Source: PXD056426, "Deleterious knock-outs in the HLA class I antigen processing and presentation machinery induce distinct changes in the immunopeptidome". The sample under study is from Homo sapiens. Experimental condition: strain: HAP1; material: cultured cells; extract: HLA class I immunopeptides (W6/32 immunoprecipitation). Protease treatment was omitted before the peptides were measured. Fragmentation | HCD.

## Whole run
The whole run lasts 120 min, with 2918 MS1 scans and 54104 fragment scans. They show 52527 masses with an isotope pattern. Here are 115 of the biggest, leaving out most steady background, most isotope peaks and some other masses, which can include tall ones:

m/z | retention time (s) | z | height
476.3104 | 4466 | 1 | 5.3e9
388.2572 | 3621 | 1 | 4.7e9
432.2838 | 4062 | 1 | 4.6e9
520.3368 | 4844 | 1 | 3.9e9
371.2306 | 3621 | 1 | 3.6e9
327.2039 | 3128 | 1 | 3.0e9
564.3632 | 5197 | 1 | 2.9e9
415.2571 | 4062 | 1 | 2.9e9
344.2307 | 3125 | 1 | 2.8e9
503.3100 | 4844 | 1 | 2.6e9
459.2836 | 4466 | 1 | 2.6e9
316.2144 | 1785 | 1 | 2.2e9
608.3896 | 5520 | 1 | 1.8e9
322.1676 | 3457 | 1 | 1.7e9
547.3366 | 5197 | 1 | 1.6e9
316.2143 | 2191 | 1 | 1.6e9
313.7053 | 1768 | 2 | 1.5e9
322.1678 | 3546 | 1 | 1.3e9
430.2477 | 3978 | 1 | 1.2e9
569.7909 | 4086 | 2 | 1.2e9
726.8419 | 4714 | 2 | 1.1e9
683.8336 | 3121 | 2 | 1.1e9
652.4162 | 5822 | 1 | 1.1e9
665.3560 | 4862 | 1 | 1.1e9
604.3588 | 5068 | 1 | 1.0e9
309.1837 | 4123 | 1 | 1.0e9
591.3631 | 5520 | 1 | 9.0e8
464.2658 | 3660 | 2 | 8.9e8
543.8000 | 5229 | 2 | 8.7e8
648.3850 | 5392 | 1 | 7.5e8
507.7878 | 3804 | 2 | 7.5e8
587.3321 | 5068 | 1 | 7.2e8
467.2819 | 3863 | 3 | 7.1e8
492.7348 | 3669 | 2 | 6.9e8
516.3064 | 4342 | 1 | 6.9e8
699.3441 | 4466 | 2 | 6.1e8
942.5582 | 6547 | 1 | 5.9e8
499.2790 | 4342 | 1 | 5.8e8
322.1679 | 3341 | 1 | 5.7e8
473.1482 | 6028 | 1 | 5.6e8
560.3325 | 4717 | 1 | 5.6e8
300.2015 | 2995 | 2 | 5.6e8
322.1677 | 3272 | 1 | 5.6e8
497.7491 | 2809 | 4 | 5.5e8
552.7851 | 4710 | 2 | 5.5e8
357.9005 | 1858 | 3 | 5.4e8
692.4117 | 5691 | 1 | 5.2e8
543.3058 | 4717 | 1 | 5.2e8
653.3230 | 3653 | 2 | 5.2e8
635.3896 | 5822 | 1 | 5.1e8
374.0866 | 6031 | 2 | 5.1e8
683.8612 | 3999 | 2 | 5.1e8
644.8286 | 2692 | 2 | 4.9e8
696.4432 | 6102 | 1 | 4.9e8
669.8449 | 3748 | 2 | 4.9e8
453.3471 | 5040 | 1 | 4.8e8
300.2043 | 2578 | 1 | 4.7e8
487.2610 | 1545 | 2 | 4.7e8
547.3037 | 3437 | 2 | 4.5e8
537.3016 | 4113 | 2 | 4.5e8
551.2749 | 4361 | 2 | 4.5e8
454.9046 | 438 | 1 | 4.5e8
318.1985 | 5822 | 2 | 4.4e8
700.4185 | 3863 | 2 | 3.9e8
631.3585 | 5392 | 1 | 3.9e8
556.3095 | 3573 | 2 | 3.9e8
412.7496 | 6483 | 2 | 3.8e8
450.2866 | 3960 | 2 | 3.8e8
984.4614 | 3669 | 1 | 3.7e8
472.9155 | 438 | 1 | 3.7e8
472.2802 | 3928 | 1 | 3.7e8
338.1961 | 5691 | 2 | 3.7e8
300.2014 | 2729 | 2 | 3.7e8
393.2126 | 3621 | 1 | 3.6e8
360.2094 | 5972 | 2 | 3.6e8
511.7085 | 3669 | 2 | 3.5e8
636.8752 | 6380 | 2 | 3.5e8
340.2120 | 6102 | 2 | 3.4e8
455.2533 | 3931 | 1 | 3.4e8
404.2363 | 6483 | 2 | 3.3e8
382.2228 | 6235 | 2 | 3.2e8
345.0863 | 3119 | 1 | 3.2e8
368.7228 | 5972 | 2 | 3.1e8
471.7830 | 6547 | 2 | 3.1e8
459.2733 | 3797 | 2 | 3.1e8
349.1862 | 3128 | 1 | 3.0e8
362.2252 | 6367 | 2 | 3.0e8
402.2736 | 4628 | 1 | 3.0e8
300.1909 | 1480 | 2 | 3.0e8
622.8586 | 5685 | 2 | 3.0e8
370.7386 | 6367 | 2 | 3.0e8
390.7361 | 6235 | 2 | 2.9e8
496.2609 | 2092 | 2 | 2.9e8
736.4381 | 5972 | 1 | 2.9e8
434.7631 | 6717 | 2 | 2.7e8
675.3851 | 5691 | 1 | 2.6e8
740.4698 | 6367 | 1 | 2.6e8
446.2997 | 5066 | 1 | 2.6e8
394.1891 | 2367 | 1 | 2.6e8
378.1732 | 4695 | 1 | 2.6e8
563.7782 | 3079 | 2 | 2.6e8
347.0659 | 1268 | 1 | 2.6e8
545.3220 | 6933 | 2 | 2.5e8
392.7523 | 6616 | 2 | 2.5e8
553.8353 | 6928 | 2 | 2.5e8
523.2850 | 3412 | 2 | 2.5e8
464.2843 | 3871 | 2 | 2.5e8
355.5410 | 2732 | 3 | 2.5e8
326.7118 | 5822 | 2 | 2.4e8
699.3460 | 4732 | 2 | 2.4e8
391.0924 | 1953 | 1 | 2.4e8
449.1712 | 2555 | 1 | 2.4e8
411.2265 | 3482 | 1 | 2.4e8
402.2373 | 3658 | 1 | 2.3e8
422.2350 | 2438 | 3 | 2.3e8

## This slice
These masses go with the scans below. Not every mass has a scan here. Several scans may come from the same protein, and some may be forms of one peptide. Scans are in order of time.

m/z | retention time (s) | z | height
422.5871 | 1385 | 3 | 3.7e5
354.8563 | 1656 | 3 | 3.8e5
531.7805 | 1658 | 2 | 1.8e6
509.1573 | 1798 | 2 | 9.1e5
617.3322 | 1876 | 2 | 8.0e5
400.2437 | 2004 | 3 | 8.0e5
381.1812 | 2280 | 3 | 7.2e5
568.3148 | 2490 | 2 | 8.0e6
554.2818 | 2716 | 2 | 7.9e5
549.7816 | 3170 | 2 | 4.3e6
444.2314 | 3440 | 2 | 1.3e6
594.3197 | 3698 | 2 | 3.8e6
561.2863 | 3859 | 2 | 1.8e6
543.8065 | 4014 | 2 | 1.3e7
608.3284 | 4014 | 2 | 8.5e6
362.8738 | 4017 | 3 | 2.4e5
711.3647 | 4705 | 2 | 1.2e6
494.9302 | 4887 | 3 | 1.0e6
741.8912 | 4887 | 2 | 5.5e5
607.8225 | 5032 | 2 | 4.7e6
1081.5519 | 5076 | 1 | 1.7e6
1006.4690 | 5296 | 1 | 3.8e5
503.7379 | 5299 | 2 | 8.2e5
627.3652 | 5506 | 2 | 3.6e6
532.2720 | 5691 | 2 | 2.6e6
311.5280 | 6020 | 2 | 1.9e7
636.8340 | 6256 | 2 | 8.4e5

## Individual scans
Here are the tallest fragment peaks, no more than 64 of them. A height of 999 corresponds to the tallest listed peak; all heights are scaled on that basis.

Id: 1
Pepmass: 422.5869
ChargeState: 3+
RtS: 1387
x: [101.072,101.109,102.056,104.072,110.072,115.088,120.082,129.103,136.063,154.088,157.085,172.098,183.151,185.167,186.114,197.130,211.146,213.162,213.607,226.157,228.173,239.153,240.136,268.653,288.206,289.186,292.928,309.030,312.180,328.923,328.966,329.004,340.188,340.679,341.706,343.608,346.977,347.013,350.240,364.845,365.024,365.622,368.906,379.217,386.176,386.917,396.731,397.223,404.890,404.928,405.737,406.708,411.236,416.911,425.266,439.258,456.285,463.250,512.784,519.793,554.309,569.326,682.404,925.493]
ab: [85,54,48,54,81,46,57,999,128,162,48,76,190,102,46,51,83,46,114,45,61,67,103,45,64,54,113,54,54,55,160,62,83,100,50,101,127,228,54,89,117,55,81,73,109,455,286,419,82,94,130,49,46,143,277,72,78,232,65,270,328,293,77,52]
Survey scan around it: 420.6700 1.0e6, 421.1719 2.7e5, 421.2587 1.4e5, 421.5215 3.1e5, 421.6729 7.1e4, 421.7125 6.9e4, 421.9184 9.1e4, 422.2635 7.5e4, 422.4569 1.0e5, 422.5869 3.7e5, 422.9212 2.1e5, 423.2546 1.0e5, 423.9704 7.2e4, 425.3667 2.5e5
Assigned peaks: 288.206: y2 +RL, 425.266: y3 +H, 554.309: y4 +E, 682.404: y5 +K, 341.706: y5 2+, 405.737: y6 2+ +Q, 925.493: y7 +D, 463.250: y7 2+, 519.793: y8 2+ +L, 569.326: y9 2+ +V, 228.173: b2 +KV, 456.285: b4 +LD, 268.653: y4-H2O 2+, 396.731: y6-H2O 2+, 397.223: y6-NH3 2+, 211.146: b2-NH3, 439.258: b4-NH3, 101.109: a1, 416.911: precursor-NH3 3+, 101.072: immonium Q, 102.056: immonium E, 110.072: immonium H
Peptide matches:
* KVLDQKEHRL - 99%

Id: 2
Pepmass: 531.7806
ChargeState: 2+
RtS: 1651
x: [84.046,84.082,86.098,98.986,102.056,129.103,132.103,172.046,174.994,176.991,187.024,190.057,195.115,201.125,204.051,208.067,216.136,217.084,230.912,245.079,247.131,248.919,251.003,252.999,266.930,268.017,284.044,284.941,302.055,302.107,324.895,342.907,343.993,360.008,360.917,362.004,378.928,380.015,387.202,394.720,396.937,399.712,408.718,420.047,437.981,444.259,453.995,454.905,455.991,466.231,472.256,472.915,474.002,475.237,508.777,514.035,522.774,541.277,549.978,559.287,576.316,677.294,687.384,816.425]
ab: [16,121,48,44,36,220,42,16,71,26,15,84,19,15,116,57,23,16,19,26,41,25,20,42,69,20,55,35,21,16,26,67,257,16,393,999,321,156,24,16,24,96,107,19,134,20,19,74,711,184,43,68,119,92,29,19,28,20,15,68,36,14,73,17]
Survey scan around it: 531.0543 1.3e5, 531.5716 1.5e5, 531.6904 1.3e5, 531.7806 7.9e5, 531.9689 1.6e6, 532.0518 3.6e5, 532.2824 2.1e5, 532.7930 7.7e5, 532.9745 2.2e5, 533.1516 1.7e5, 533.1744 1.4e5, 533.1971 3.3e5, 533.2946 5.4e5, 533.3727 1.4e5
Assigned peaks: 132.103: y1 +L, 247.131: y2 +D, 472.256: b4, 559.287: b5 +S, 687.384: b6 +K, 816.425: b7 +E, 408.718: b7 2+, 466.231: b8 2+ +D, 541.277: b5-H2O, 399.712: b7-H2O 2+, 444.259: a4, 522.774: precursor-H2O 2+, 84.046: immonium E-H2O, 84.082: immonium K-NH3, 86.098: immonium L/I, 102.056: immonium E
Peptide matches:
* RESVSKEDL - 90%

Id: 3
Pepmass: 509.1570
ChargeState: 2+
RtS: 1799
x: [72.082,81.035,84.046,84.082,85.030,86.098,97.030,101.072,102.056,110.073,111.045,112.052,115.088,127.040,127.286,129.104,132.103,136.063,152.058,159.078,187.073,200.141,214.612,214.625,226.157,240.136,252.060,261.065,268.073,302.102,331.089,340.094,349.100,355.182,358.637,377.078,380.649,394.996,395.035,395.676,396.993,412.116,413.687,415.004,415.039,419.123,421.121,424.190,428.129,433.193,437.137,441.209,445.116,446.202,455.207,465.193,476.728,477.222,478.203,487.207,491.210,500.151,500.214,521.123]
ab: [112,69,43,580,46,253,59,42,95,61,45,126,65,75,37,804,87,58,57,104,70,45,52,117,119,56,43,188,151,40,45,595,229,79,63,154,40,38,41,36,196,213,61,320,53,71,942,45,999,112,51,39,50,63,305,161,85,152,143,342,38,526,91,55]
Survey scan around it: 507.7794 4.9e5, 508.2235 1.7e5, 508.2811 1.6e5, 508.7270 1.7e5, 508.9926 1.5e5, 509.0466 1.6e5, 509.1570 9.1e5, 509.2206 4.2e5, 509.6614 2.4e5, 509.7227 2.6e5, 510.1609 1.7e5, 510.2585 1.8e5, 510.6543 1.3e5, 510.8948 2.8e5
Assigned peaks: 340.094: y3 +M[+15.9949]CA, 500.151: precursor-H2O 2+, 84.046: immonium E-H2O, 102.056: immonium E
Peptide matches:
* DECSENM[+15.9949]CA - 35%

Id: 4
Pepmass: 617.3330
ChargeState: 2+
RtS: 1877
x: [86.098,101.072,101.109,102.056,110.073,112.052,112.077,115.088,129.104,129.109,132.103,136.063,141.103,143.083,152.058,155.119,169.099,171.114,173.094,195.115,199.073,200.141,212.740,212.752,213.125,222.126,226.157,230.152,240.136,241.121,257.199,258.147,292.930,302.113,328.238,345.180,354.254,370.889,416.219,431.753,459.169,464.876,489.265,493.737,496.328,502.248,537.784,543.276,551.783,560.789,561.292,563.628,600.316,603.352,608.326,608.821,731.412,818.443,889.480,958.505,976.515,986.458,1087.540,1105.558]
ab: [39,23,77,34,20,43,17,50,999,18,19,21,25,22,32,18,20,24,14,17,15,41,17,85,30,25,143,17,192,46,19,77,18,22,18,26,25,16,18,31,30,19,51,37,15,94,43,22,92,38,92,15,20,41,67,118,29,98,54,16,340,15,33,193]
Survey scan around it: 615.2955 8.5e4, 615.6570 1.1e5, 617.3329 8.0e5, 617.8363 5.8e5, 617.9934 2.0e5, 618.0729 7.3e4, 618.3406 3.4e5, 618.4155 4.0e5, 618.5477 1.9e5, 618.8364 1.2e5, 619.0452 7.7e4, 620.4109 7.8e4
Assigned peaks: 132.103: y1 +L, 603.352: y5, 731.412: y6 +Q, 818.443: y7 +S, 889.480: y8 +A, 976.515: y9 +S, 1105.558: y10 +E, 258.147: b2 +KE, 345.180: b3 +S, 416.219: b4 +A, 502.248: b9 2+, 551.783: b10 2+ +V, 958.505: y9-H2O, 1087.540: y10-H2O, 240.136: b2-H2O, 241.121: b2-NH3, 986.458: b9-NH3, 493.737: b9-NH3 2+, 101.109: a1, 230.152: a2, 608.326: precursor-H2O 2+, 608.821: precursor-NH3 2+, 86.098: immonium L/I, 101.072: immonium Q, 102.056: immonium E
Peptide matches:
* KESASQTRDVL - 99%

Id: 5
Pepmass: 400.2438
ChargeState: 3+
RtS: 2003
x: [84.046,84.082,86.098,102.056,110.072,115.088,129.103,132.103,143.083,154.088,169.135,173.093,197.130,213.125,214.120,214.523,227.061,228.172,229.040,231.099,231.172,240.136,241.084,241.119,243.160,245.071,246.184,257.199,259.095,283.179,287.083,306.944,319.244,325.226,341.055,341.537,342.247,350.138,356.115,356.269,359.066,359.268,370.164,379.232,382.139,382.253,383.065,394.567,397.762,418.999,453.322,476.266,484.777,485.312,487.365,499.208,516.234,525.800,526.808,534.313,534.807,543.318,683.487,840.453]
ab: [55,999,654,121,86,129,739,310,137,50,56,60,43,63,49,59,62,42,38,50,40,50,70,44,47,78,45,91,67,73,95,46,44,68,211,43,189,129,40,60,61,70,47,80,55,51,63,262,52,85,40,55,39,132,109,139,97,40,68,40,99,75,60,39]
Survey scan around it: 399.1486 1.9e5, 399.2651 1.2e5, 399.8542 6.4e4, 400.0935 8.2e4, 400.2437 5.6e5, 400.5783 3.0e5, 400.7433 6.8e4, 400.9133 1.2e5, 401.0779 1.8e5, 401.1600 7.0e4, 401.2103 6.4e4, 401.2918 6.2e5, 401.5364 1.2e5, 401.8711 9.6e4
Assigned peaks: 132.103: y1 +L, 231.172: y2 +V, 359.268: y3 +K, 487.365: y4 +K, 683.487: y6 +PV, 342.247: y6 2+, 516.234: b4, 840.453: b7 +PVK, 484.777: b8 2+ +K, 534.313: b9 2+ +V, 397.762: y7-H2O 2+, 526.808: y9-H2O 2+, 240.136: b2-H2O, 241.119: b2-NH3, 370.164: b3-NH3, 499.208: b4-NH3, 476.266: b8-NH3 2+, 525.800: b9-NH3 2+, 394.567: precursor-NH3 3+, 325.226: internal-PVK, 356.269: internal-VKK, 453.322: internal-PVKK, 84.046: immonium E-H2O, 84.082: immonium K-NH3, 86.098: immonium L/I, 102.056: immonium E
Peptide matches:
* KEEEPVKKVL - 99%

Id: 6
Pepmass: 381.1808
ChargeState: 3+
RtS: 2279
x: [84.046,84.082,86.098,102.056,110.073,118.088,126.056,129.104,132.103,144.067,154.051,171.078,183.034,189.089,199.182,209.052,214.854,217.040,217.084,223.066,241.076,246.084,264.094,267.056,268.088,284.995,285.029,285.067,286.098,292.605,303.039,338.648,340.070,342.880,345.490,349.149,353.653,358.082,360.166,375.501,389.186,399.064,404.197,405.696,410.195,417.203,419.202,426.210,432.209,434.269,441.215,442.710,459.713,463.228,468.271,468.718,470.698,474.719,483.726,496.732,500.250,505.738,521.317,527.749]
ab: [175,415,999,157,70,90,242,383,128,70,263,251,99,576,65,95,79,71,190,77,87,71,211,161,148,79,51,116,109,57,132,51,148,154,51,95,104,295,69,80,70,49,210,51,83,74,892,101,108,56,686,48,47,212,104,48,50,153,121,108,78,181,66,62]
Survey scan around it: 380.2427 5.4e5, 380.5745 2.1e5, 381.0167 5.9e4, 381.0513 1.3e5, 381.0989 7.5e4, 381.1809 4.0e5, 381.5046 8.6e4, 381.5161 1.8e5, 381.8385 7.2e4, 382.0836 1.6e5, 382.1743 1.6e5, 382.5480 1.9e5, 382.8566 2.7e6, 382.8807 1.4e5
Assigned peaks: 217.084: b2 +SE, 463.228: b4 +VF, 189.089: a2, 375.501: precursor-NH3 3+, 84.046: immonium E-H2O, 102.056: immonium E
Peptide matches:
* SEVFVFGDEN-(-0.98) - 60%

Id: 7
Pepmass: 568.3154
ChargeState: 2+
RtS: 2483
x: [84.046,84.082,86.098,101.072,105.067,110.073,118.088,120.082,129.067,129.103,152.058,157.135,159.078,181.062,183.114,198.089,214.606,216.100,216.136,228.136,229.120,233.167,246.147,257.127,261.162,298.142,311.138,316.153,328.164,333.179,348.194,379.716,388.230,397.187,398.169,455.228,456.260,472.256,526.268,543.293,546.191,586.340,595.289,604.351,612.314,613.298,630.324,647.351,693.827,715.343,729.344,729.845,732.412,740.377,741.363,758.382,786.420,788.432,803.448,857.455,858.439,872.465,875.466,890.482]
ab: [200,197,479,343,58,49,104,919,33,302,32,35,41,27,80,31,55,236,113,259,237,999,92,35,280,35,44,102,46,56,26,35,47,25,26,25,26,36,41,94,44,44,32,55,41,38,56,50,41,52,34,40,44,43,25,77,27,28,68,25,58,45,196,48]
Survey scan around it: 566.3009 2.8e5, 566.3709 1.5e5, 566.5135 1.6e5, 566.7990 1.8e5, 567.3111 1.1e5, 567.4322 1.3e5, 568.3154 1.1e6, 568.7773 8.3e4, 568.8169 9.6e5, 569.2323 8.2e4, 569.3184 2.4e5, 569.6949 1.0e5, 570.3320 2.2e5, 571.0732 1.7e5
Assigned peaks: 118.088: y1 +V, 246.147: y2 +Q, 333.179: y3 +S, 788.432: y7, 875.466: y8 +S, 261.162: b2 +FL, 348.194: b3 +S, 604.351: b5 +KQ, 732.412: b6 +Q, 803.448: b7 +A, 890.482: b8 +S, 228.136: y2-H2O, 229.120: y2-NH3, 316.153: y3-NH3, 857.455: y8-H2O, 858.439: y8-NH3, 586.340: b5-H2O, 786.420: b7-NH3, 872.465: b8-H2O, 233.167: a2, 159.078: internal-AS, 198.089: internal-SQ-H2O, 216.100: internal-SQ, 216.136: internal-SK, 257.127: internal-QQ, 328.164: internal-QQA, 456.260: internal-KQQA, 472.256: internal-SKQQ, 84.046: immonium Q-NH3, 84.082: immonium K-NH3, 86.098: immonium L/I, 101.072: immonium Q, 120.082: immonium F
Peptide matches:
* FLSKQQASQV - 99%

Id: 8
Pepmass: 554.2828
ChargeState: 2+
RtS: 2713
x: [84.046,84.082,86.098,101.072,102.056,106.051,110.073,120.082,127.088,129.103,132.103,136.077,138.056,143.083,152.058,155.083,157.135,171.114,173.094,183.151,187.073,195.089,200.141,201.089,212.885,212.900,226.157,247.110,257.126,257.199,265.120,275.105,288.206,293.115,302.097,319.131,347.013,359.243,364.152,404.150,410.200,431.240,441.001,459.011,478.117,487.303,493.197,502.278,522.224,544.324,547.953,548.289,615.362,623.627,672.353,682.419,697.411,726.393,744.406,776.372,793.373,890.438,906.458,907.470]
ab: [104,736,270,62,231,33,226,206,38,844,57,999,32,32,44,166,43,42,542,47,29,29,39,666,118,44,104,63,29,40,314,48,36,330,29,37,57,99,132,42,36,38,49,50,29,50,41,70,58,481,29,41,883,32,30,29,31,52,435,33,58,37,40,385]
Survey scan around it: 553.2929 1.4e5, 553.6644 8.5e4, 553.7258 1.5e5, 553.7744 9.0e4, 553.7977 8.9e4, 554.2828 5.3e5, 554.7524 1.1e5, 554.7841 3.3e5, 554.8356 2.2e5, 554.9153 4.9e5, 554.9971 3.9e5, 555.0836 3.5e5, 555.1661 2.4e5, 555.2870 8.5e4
Assigned peaks: 132.103: y1 +L, 288.206: y2 +R, 359.243: y3 +A, 487.303: y4 +Q, 544.324: y5 +G, 615.362: y6 +A, 744.406: y7 +E, 907.470: y8 +Y, 201.089: b2 +AE, 364.152: b3 +Y, 493.197: b4 +E, 726.393: y7-H2O, 890.438: y8-NH3, 173.094: a2, 257.126: internal-AGQ, 265.120: internal-EY-CO, 275.105: internal-EY-H2O, 293.115: internal-EY, 84.046: immonium E-H2O, 86.098: immonium L/I, 101.072: immonium Q, 102.056: immonium E, 136.077: immonium Y
Peptide matches:
* AEYEAGQARL - 99%

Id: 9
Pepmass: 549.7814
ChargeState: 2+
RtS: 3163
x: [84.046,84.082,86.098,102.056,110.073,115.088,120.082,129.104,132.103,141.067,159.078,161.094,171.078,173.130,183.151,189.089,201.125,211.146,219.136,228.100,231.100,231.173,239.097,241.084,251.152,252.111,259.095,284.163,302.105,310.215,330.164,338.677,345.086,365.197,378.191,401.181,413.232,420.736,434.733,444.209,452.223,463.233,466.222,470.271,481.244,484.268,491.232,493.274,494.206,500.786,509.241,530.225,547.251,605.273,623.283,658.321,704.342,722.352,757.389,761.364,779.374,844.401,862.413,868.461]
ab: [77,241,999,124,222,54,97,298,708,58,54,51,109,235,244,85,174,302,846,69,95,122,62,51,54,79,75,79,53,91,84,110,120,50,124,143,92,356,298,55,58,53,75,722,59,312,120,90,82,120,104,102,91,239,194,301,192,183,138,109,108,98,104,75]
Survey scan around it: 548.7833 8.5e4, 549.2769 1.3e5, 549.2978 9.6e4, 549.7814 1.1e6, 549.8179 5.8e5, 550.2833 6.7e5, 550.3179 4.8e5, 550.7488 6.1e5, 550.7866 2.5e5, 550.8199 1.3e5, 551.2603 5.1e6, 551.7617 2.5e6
Assigned peaks: 132.103: y1 +L, 219.136: y2 +S, 420.736: y8 2+, 259.095: b2 +EE, 509.241: b4 +IH, 623.283: b5 +N, 722.352: b6 +V, 779.374: b7 +G, 201.125: y2-H2O, 241.084: b2-H2O, 491.232: b4-H2O, 605.273: b5-H2O, 704.342: b6-H2O, 761.364: b7-H2O, 862.413: b8-H2O, 102.056: a1, 231.100: a2, 481.244: a4, 141.067: internal-GT-H2O, 159.078: internal-GT, 161.094: internal-TS-CO, 171.078: internal-TS-H2O, 189.089: internal-TS, 251.152: internal-IH, 252.111: internal-HN, 365.197: internal-IHN, 84.046: immonium E-H2O, 86.098: immonium L/I, 110.073: immonium H
Peptide matches:
* EEIHNVGTSL - 99%

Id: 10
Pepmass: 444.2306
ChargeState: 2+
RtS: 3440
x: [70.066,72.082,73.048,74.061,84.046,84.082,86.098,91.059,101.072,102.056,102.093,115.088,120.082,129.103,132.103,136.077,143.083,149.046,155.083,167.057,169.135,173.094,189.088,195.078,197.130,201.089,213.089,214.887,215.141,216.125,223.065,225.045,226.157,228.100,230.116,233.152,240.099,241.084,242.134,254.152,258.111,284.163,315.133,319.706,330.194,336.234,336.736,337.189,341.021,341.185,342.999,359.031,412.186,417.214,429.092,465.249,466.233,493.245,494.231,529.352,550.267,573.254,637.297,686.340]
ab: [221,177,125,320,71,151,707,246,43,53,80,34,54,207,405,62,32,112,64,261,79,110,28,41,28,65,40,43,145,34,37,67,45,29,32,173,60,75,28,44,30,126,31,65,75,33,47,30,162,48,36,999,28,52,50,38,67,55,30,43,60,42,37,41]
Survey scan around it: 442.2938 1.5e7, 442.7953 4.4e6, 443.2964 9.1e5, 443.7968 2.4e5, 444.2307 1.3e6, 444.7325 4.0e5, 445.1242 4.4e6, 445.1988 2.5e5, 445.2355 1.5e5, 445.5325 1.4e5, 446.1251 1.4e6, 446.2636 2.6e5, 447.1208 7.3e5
Assigned peaks: 132.103: y1 +L, 233.152: y2 +T, 258.111: b2 +QE, 315.133: b3 +G, 412.186: b4 +P, 215.141: y2-H2O, 240.099: b2-H2O, 241.084: b2-NH3, 493.245: b5-H2O, 494.231: b5-NH3, 550.267: b6-H2O, 637.297: b7-H2O, 101.072: a1, 230.116: a2, 254.152: internal-GPV, 341.185: internal-PVGS, 70.066: immonium P, 72.082: immonium V, 74.061: immonium T, 84.046: immonium E-H2O, 86.098: immonium L/I, 102.056: immonium E
Peptide matches:
* QEGPVGSTL - 99%

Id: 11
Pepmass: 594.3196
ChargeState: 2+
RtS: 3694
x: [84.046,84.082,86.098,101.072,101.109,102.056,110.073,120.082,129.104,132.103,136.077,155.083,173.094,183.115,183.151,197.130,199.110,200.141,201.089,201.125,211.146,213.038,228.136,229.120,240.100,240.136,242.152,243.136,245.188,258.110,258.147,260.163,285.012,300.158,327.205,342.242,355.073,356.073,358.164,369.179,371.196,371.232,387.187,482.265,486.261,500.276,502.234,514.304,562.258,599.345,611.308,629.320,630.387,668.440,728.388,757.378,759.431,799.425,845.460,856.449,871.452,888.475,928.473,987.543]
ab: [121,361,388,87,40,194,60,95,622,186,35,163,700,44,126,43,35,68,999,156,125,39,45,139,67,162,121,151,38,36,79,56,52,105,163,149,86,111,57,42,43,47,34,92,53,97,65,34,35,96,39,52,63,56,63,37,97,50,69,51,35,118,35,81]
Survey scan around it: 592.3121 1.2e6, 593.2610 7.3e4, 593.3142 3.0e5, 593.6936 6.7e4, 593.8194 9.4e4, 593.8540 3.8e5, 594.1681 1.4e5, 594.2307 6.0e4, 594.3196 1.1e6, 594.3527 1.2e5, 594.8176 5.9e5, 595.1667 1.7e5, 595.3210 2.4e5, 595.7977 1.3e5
Assigned peaks: 132.103: y1 +L, 260.163: y2 +Q, 630.387: y5 +KIE, 759.431: y6 +E, 888.475: y7 +E, 987.543: y8 +V, 201.089: b2 +AE, 300.158: b3 +V, 799.425: b7, 928.473: b8 +E, 242.152: y2-H2O, 243.136: y2-NH3, 371.196: y3-H2O, 871.452: y7-NH3, 173.094: a2, 358.164: internal-EVE, 369.179: internal-EEK-H2O, 371.232: internal-EKI, 387.187: internal-EEK, 486.261: internal-VEEK, 500.276: internal-EEKI, 84.046: immonium E-H2O, 84.082: immonium K-NH3, 86.098: immonium L/I, 101.072: immonium Q, 101.109: immonium K, 102.056: immonium E
Peptide matches:
* AEVEEKIEQL - 99%

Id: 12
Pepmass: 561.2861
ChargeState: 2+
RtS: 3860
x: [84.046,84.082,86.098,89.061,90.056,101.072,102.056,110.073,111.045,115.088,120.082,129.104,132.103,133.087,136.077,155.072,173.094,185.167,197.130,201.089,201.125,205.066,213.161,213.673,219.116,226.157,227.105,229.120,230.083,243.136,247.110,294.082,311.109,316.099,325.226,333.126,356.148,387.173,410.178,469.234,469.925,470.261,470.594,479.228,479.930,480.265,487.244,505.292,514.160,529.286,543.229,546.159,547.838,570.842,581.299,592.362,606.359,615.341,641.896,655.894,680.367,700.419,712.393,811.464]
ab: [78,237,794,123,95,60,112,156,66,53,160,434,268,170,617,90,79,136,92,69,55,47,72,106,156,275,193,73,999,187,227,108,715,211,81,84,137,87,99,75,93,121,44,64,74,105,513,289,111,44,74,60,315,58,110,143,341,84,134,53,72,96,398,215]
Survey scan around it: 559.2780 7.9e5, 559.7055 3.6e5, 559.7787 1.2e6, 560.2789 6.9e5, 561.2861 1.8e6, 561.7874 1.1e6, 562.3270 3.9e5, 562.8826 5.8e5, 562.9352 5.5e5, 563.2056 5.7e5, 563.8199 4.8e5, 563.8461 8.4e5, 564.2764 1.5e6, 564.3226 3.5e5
Assigned peaks: 132.103: y1 +I, 487.244: y4 +PEE, 615.341: y5 +K, 712.393: y6 +P, 811.464: y7 +V, 311.109: b2 +YM(+15.99), 410.178: b3 +V, 243.136: y2-H2O, 469.234: y4-H2O, 247.110: b2-CH4SO, 529.286: precursor-CH4SO 2+, 325.226: internal-VPK, 356.148: internal-PEE, 581.299: internal-PKPEE, 84.046: immonium E-H2O, 84.082: immonium K-NH3, 86.098: immonium L/I, 102.056: immonium E, 136.077: immonium Y
Peptide matches:
* YM(+15.99)VPKPEEI - 99%

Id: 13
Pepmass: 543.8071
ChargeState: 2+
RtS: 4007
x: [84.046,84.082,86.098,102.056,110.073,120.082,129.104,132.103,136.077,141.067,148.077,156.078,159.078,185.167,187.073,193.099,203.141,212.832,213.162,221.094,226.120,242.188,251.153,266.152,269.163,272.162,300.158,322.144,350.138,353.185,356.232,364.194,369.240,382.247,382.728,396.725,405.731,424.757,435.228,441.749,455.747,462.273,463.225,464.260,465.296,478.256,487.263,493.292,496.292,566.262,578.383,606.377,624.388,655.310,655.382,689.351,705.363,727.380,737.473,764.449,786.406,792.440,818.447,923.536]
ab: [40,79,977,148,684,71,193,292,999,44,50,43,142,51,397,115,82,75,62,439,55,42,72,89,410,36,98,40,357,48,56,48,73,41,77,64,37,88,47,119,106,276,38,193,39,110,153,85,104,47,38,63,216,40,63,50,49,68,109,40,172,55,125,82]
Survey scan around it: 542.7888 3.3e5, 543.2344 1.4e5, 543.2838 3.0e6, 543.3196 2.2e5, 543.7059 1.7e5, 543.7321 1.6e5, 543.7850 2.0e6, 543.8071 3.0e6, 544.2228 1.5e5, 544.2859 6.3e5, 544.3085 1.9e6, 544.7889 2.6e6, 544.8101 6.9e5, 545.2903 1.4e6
Assigned peaks: 132.103: y1 +L, 269.163: y2 +H, 382.247: y3 +I, 496.292: y4 +N, 624.388: y5 +K, 737.473: y6 +I, 369.240: y6 2+, 923.536: y8 +GE, 462.273: y8 2+, 221.094: b2 +YG, 350.138: b3 +E, 463.225: b4 +I, 705.363: b6 +KN, 353.185: b6 2+, 818.447: b7 +I, 478.256: b8 2+ +H, 251.153: y2-H2O, 424.757: y7-H2O 2+, 193.099: a2, 322.144: a3, 435.228: a4, 159.078: internal-GE-CO, 187.073: internal-GE, 242.188: internal-IK, 300.158: internal-GEI, 356.232: internal-IKN, 493.292: internal-KNIH, 84.046: immonium E-H2O, 84.082: immonium K-NH3, 86.098: immonium L/I, 102.056: immonium E, 110.073: immonium H, 136.077: immonium Y
Peptide matches:
* YGEIKNIHL - 99%

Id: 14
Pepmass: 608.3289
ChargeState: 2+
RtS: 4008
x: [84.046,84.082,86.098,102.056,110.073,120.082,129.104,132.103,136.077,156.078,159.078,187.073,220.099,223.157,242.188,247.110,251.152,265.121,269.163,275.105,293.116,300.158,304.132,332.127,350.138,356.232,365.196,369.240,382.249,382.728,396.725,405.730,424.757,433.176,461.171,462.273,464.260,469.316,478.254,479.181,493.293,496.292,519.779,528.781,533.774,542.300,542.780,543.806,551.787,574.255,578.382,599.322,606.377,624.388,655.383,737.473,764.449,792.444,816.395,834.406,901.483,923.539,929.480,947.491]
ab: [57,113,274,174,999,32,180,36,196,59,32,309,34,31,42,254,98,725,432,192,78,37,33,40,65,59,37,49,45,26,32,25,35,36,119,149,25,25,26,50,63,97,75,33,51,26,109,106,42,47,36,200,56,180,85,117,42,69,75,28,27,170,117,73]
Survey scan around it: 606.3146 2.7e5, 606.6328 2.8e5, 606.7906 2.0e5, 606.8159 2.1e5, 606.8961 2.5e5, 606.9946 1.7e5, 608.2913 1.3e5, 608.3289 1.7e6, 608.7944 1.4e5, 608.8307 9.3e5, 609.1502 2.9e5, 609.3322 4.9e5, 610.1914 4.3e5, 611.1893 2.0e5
Relative to scan 13, this peptide measures about 129.04 Da heavier. Recurring here: that scan's y2, y3, y4, y5, y6, y6 2+, y8 and y8 2+. Shifted by that mass, divided by the ion's charge: scan 13's b2 to 350.138 (b3 here), b3 to 479.181 (b4 here), b6 to 834.406 (b7 here), b7 to 947.491 (b8 here), b8 2+ to 542.780 (b9 2+ here).
Assigned peaks: 132.103: y1 +L, 269.163: y2 +H, 382.249: y3 +I, 496.292: y4 +N, 624.388: y5 +K, 737.473: y6 +I, 369.240: y6 2+, 923.539: y8 +GE, 462.273: y8 2+, 543.806: y9 2+ +Y, 293.116: b2 +EY, 350.138: b3 +G, 479.181: b4 +E, 834.406: b7 +IKN, 947.491: b8 +I, 542.780: b9 2+ +H, 251.152: y2-H2O, 424.757: y7-H2O 2+, 275.105: b2-H2O, 332.127: b3-H2O, 461.171: b4-H2O, 574.255: b5-H2O, 816.395: b7-H2O, 929.480: b8-H2O, 533.774: b9-H2O 2+, 102.056: a1, 265.121: a2, 599.322: precursor-H2O 2+, 159.078: internal-GE-CO, 187.073: internal-GE, 242.188: internal-IK, 300.158: internal-GEI, 356.232: internal-IKN, 365.196: internal-NIH, 469.316: internal-IKNI, 493.293: internal-KNIH, 84.046: immonium E-H2O, 84.082: immonium K-NH3, 86.098: immonium L/I, 110.073: immonium H, 136.077: immonium Y
Peptide matches:
* EYGEIKNIHL - 99%

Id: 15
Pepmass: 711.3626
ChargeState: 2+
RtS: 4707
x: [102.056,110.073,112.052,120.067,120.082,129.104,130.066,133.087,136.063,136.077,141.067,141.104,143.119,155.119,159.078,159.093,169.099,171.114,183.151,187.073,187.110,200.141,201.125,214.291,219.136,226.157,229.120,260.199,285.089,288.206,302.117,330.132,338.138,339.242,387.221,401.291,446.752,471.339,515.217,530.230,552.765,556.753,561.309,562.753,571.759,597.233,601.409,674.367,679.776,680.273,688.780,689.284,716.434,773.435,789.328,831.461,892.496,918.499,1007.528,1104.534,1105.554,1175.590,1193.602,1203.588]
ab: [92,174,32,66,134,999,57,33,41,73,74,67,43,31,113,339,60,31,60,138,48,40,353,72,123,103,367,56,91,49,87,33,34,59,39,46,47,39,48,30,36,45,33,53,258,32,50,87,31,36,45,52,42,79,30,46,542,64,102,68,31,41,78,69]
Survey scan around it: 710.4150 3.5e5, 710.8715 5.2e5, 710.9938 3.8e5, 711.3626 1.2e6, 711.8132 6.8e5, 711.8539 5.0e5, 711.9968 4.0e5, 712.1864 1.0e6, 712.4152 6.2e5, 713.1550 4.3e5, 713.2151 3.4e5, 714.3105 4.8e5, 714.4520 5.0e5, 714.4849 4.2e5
Assigned peaks: 120.067: y1 +T, 219.136: y2 +V, 892.496: y8, 446.752: y8 2+, 1007.528: y9 +D, 1193.602: y10 +W, 229.120: b2 +VE, 530.230: b4 +WD, 552.765: b9 2+, 1203.588: b10 +V, 102.056: y1-H2O, 1175.590: y10-H2O, 201.125: a2, 674.367: internal-PTGRYV, 136.077: immonium Y, 159.093: immonium W
Peptide matches:
* VEWDPTGRYVVT - 99%

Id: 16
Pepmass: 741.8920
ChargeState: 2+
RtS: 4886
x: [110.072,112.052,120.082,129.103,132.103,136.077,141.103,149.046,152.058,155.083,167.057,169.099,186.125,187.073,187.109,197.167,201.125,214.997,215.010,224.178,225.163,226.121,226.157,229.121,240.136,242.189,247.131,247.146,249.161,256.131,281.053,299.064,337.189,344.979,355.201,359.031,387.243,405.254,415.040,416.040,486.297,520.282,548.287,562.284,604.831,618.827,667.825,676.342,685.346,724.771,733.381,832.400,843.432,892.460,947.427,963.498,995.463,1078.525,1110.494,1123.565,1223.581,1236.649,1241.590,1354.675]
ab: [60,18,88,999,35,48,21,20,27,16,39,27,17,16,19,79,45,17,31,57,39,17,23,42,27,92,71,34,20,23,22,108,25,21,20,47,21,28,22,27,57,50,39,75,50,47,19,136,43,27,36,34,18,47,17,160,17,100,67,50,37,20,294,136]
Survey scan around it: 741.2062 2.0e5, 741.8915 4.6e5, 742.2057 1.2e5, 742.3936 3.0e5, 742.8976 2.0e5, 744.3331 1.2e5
Assigned peaks: 132.103: y1 +L, 247.131: y2 +D, 892.460: y8, 963.498: y9 +A, 1078.525: y10 +D, 1241.590: y11 +Y, 1354.675: y12 +L, 242.189: b2 +KL, 405.254: b3 +Y, 520.282: b4 +D, 1123.565: b10, 562.284: b10 2+, 1236.649: b11 +I, 618.827: b11 2+, 676.342: b12 2+ +D, 229.121: y2-H2O, 1223.581: y11-H2O, 224.178: b2-H2O, 225.163: b2-NH3, 387.243: b3-H2O, 667.825: b12-NH3 2+, 733.381: precursor-NH3 2+, 187.073: internal-DA, 120.082: immonium F, 136.077: immonium Y
Peptide matches:
* KLYDAGRDGFIDL - 99%

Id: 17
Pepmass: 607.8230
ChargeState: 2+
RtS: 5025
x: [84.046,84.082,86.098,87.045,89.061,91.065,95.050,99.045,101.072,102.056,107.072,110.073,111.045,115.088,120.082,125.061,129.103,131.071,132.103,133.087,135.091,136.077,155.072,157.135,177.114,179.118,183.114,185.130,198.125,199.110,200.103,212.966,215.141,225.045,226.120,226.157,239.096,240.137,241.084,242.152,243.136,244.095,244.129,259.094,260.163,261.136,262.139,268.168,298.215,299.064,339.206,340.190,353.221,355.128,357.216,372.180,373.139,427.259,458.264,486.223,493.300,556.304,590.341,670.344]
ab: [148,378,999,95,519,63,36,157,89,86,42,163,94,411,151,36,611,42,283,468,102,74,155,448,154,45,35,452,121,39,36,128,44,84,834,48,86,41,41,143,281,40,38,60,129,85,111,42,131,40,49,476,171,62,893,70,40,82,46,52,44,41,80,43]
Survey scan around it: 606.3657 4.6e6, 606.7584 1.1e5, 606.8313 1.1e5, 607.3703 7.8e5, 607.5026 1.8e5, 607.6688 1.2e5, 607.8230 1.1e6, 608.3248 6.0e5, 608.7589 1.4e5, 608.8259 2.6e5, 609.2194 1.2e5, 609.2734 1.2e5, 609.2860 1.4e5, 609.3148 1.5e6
Assigned peaks: 132.103: y1 +L, 260.163: y2 +Q, 357.216: y3 +P, 458.264: y4 +T, 185.130: b2 +AL, 298.215: b3 +L, 427.259: b4 +E, 556.304: b5 +E, 670.344: b6 +N, 242.152: y2-H2O, 243.136: y2-NH3, 339.206: y3-H2O, 340.190: y3-NH3, 157.135: a2, 355.128: internal-EEN-H2O, 372.180: internal-LEE, 373.139: internal-EEN, 486.223: internal-LEEN, 84.046: immonium E-H2O, 86.098: immonium L/I, 101.072: immonium Q, 102.056: immonium E
Peptide matches:
* ALLEENSTPQL - 99%

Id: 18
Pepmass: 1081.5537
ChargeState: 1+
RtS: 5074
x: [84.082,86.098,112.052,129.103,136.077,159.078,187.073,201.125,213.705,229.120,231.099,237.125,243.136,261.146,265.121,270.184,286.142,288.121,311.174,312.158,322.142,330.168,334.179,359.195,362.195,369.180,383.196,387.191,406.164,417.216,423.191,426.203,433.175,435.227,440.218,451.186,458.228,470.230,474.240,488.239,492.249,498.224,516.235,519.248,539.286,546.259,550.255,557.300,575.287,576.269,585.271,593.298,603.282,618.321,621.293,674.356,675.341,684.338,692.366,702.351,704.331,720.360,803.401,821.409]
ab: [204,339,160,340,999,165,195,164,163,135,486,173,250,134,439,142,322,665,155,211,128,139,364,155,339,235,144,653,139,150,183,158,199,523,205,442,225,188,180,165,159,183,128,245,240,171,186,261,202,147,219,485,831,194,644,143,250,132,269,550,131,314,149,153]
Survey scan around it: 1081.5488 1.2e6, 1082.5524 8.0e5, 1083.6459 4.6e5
Assigned peaks: 261.146: y2 +EI, 362.195: y3 +T, 334.179: b3 +GLY, 435.227: b4 +T, 492.249: b5 +G, 621.293: b6 +E, 720.360: b7 +V, 821.409: b8 +T, 243.136: y2-H2O, 474.240: b5-H2O, 603.282: b6-H2O, 702.351: b7-H2O, 803.401: b8-H2O, 593.298: a6, 692.366: a7, 286.142: internal-GEV, 288.121: internal-TGE, 312.158: internal-EVT-H2O, 322.142: internal-YTG, 330.168: internal-EVT, 387.191: internal-TGEV, 451.186: internal-YTGE, 86.098: immonium L/I, 136.077: immonium Y
Peptide matches:
* GLYTGEVTEI - 99%

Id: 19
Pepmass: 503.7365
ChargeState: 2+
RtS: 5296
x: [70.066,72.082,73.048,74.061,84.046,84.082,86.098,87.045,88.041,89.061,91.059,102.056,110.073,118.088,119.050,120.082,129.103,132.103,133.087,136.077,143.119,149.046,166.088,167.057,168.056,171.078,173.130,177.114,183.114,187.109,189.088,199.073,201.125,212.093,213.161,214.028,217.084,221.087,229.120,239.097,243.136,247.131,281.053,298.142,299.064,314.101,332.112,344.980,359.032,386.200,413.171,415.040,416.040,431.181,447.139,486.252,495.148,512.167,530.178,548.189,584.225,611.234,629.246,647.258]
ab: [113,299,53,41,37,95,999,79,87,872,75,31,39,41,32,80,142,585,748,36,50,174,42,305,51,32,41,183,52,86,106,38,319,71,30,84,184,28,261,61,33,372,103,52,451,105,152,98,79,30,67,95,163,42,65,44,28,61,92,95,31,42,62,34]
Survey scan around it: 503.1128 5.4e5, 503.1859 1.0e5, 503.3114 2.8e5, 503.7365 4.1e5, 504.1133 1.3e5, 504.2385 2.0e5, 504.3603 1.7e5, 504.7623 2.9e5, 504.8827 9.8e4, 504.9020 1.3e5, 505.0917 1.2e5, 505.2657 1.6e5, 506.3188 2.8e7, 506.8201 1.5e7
Assigned peaks: 132.103: y1 +L, 247.131: y2 +D, 217.084: b2 +SE, 332.112: b3 +D, 447.139: b4 +D, 548.189: b5 +T, 647.258: b6 +V, 229.120: y2-H2O, 199.073: b2-H2O, 314.101: b3-H2O, 530.178: b5-H2O, 629.246: b6-H2O, 189.088: a2, 431.181: internal-DDTV, 72.082: immonium V, 74.061: immonium T, 84.046: immonium E-H2O, 86.098: immonium L/I, 88.041: immonium D, 102.056: immonium E
Peptide matches:
* SEDDTVLDL - 99%

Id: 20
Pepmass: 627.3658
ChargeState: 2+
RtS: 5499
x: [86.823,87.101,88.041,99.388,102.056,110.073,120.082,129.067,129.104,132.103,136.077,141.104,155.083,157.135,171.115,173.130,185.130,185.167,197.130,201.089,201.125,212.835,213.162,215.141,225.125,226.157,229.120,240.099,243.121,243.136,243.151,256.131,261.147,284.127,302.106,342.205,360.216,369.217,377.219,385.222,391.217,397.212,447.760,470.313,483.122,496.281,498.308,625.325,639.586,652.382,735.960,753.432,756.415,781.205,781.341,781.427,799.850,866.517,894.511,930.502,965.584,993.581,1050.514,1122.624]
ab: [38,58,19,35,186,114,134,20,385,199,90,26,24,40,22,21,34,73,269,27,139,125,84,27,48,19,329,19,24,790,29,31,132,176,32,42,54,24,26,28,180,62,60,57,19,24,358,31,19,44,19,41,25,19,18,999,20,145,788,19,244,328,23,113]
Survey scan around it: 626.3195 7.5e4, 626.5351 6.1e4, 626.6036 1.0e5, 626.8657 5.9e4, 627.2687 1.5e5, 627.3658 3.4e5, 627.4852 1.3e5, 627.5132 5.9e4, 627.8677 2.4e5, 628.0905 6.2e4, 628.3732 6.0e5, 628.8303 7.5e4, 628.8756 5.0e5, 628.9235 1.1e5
Assigned peaks: 132.103: y1 +I, 261.147: y2 +E, 360.216: y3 +V, 756.415: y7, 385.222: b3 +REV, 498.308: b4 +L, 652.382: b6 +PG, 781.427: b7 +E, 391.217: b7 2+, 894.511: b8 +I, 447.760: b8 2+, 993.581: b9 +V, 1122.624: b10 +E, 243.136: y2-H2O, 342.205: y3-H2O, 470.313: a4, 753.432: a7, 866.517: a8, 965.584: a9, 155.083: internal-PG, 185.167: internal-VL-CO, 201.125: internal-EV-CO, 213.162: internal-VL, 229.120: internal-EV, 284.127: internal-PGE, 397.212: internal-LPGE, 496.281: internal-PGEIV, 625.325: internal-PGEIVE, 102.056: immonium E
Peptide matches:
* REVLPGEIVEI - 99%

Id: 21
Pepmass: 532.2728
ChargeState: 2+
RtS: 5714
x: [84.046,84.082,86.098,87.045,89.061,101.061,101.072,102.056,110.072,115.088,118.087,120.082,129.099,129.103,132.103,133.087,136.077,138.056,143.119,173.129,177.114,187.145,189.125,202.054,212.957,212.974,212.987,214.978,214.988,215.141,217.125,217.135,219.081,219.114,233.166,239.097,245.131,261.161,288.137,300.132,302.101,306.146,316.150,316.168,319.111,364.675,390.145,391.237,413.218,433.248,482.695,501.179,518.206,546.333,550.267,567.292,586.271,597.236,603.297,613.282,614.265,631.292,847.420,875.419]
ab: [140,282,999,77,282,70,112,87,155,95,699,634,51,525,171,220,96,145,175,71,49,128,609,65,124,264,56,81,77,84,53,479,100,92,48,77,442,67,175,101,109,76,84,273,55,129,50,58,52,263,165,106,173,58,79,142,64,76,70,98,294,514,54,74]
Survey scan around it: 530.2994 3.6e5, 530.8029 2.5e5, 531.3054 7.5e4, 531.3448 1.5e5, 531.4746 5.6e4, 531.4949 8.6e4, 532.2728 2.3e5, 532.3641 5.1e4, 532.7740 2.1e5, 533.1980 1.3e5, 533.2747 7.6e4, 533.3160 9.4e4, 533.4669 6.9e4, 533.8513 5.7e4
Assigned peaks: 118.087: y1 +V, 189.125: y2 +A, 433.248: y4 +PF, 546.333: y5 +L, 219.081: b2 +AM(+15.99), 390.145: b4 +NG, 518.206: b5 +Q, 631.292: b6 +L, 875.419: b8 +PF, 501.179: b5-NH3, 567.292: b6-CH4SO, 613.282: b6-H2O, 614.265: b6-NH3, 603.297: a6, 847.420: a8, 217.135: internal-PF-CO, 219.114: internal-FA, 245.131: internal-PF, 300.132: internal-NGQ, 316.168: internal-PFA, 319.111: internal-M(+15.99)NG, 413.218: internal-NGQL, 84.046: immonium Q-NH3, 86.098: immonium L/I, 101.072: immonium Q, 120.082: immonium F
Peptide matches:
* AM(+15.99)NGQLPFAV - 99%

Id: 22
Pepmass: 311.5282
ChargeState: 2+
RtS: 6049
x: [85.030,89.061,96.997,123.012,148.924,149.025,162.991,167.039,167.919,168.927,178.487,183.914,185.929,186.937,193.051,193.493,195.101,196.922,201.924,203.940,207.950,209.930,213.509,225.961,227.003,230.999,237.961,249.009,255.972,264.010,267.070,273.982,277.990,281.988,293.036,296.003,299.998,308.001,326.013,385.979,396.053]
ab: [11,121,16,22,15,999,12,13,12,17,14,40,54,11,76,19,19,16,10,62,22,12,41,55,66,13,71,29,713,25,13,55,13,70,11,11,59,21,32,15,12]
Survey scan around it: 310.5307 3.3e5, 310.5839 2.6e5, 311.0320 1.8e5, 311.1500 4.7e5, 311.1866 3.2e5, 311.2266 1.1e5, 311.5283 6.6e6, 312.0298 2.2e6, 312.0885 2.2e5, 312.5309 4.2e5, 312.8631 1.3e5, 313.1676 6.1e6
Assigned peaks: none made
Peptide matches: no confident match

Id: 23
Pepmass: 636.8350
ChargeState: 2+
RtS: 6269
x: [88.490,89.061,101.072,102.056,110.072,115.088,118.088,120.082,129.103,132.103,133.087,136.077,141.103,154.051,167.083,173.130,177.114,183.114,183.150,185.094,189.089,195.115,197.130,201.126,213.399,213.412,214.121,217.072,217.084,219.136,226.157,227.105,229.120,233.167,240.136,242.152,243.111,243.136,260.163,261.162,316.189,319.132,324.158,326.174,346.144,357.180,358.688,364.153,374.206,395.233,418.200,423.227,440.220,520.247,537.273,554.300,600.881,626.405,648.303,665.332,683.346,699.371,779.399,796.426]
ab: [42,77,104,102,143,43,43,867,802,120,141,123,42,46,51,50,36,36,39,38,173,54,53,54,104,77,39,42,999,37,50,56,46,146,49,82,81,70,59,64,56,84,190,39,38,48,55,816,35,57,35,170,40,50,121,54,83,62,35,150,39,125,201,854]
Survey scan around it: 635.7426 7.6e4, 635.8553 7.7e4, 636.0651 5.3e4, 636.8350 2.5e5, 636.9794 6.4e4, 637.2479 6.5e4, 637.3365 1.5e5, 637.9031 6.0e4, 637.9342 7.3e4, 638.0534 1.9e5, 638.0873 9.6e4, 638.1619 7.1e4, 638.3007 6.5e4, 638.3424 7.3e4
Assigned peaks: 132.103: y1 +L, 260.163: y2 +Q, 374.206: y3 +N, 699.371: y6 +PEV, 796.426: y7 +P, 217.084: b2 +SE, 364.153: b3 +F, 242.152: y2-H2O, 243.136: y2-NH3, 357.180: y3-NH3, 779.399: y7-NH3, 346.144: b3-H2O, 189.089: a2, 195.115: internal-PP, 201.126: internal-EV-CO, 214.121: internal-VN, 227.105: internal-PE, 229.120: internal-EV, 233.167: internal-FL-CO, 243.111: internal-NQ, 261.162: internal-FL, 324.158: internal-PPE, 326.174: internal-PEV, 423.227: internal-PPEV, 440.220: internal-PEVN, 537.273: internal-PPEVN, 665.332: internal-PPEVNQ, 101.072: immonium Q, 102.056: immonium E, 120.082: immonium F
Peptide matches:
* SEFLPPEVNQL - 99%

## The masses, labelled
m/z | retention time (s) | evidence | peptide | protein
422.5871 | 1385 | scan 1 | KVLDQKEHRL | HNRNPAB
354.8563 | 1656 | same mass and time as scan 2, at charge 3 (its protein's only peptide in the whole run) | RESVSKEDL | PANK3 (rests on one peptide)
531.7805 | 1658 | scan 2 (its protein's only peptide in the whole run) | RESVSKEDL | PANK3 (rests on one peptide)
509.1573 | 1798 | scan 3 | DECSENM[+15.9949]CA (only a guess) | PROS1, if the peptide is right
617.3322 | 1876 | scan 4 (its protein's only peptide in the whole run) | KESASQTRDVL | CRLF3 (rests on one peptide)
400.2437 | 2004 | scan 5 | KEEEPVKKVL | HNRNPAB
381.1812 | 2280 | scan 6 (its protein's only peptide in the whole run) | SEVFVFGDEN-(-0.98) (uncertain) | WDR77, if the peptide is right (rests on one peptide)
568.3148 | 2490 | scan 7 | FLSKQQASQV | PROS1
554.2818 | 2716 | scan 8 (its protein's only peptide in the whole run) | AEYEAGQARL | C2CD4C (rests on one peptide)
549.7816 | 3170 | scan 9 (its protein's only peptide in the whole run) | EEIHNVGTSL | TMEM150C (rests on one peptide)
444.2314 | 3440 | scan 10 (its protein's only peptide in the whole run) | QEGPVGSTL | SBF1 (rests on one peptide)
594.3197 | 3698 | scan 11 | AEVEEKIEQL | SNX1
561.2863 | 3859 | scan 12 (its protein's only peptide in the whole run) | YM(+15.99)VPKPEEI | CLPTM1L (rests on one peptide)
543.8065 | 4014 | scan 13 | YGEIKNIHL | RBM8A
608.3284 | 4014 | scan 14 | EYGEIKNIHL | RBM8A
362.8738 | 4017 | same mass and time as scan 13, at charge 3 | YGEIKNIHL | RBM8A
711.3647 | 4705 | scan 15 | VEWDPTGRYVVT | EIF3B
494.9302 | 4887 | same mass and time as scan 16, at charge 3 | KLYDAGRDGFIDL | EFHD1
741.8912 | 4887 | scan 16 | KLYDAGRDGFIDL | EFHD1
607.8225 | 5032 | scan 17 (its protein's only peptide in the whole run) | ALLEENSTPQL | HDAC10 (rests on one peptide)
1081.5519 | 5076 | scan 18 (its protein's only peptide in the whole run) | GLYTGEVTEI | RAD51D (rests on one peptide)
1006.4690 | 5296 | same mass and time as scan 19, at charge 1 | SEDDTVLDL | UBLCP1
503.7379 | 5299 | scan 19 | SEDDTVLDL | UBLCP1
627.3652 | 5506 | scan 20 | REVLPGEIVEI | PPAT
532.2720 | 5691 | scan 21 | AM(+15.99)NGQLPFAV | SEPTIN10
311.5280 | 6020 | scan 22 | no label | -
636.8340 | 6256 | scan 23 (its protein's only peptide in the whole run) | SEFLPPEVNQL | ZNF518A (rests on one peptide)

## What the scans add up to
- Scans 1 and 5: 2 peptides of Heterogeneous nuclear ribonucleoprotein A/B (HNRNPAB, Q99729). These scans cover residues 125-134 and 203-212 of its 332 residues.
- Scans 13 and 14: 2 peptides of RNA-binding protein 8A (RBM8A, Q9Y5S9). These scans cover residues 95-104 of its 174 residues.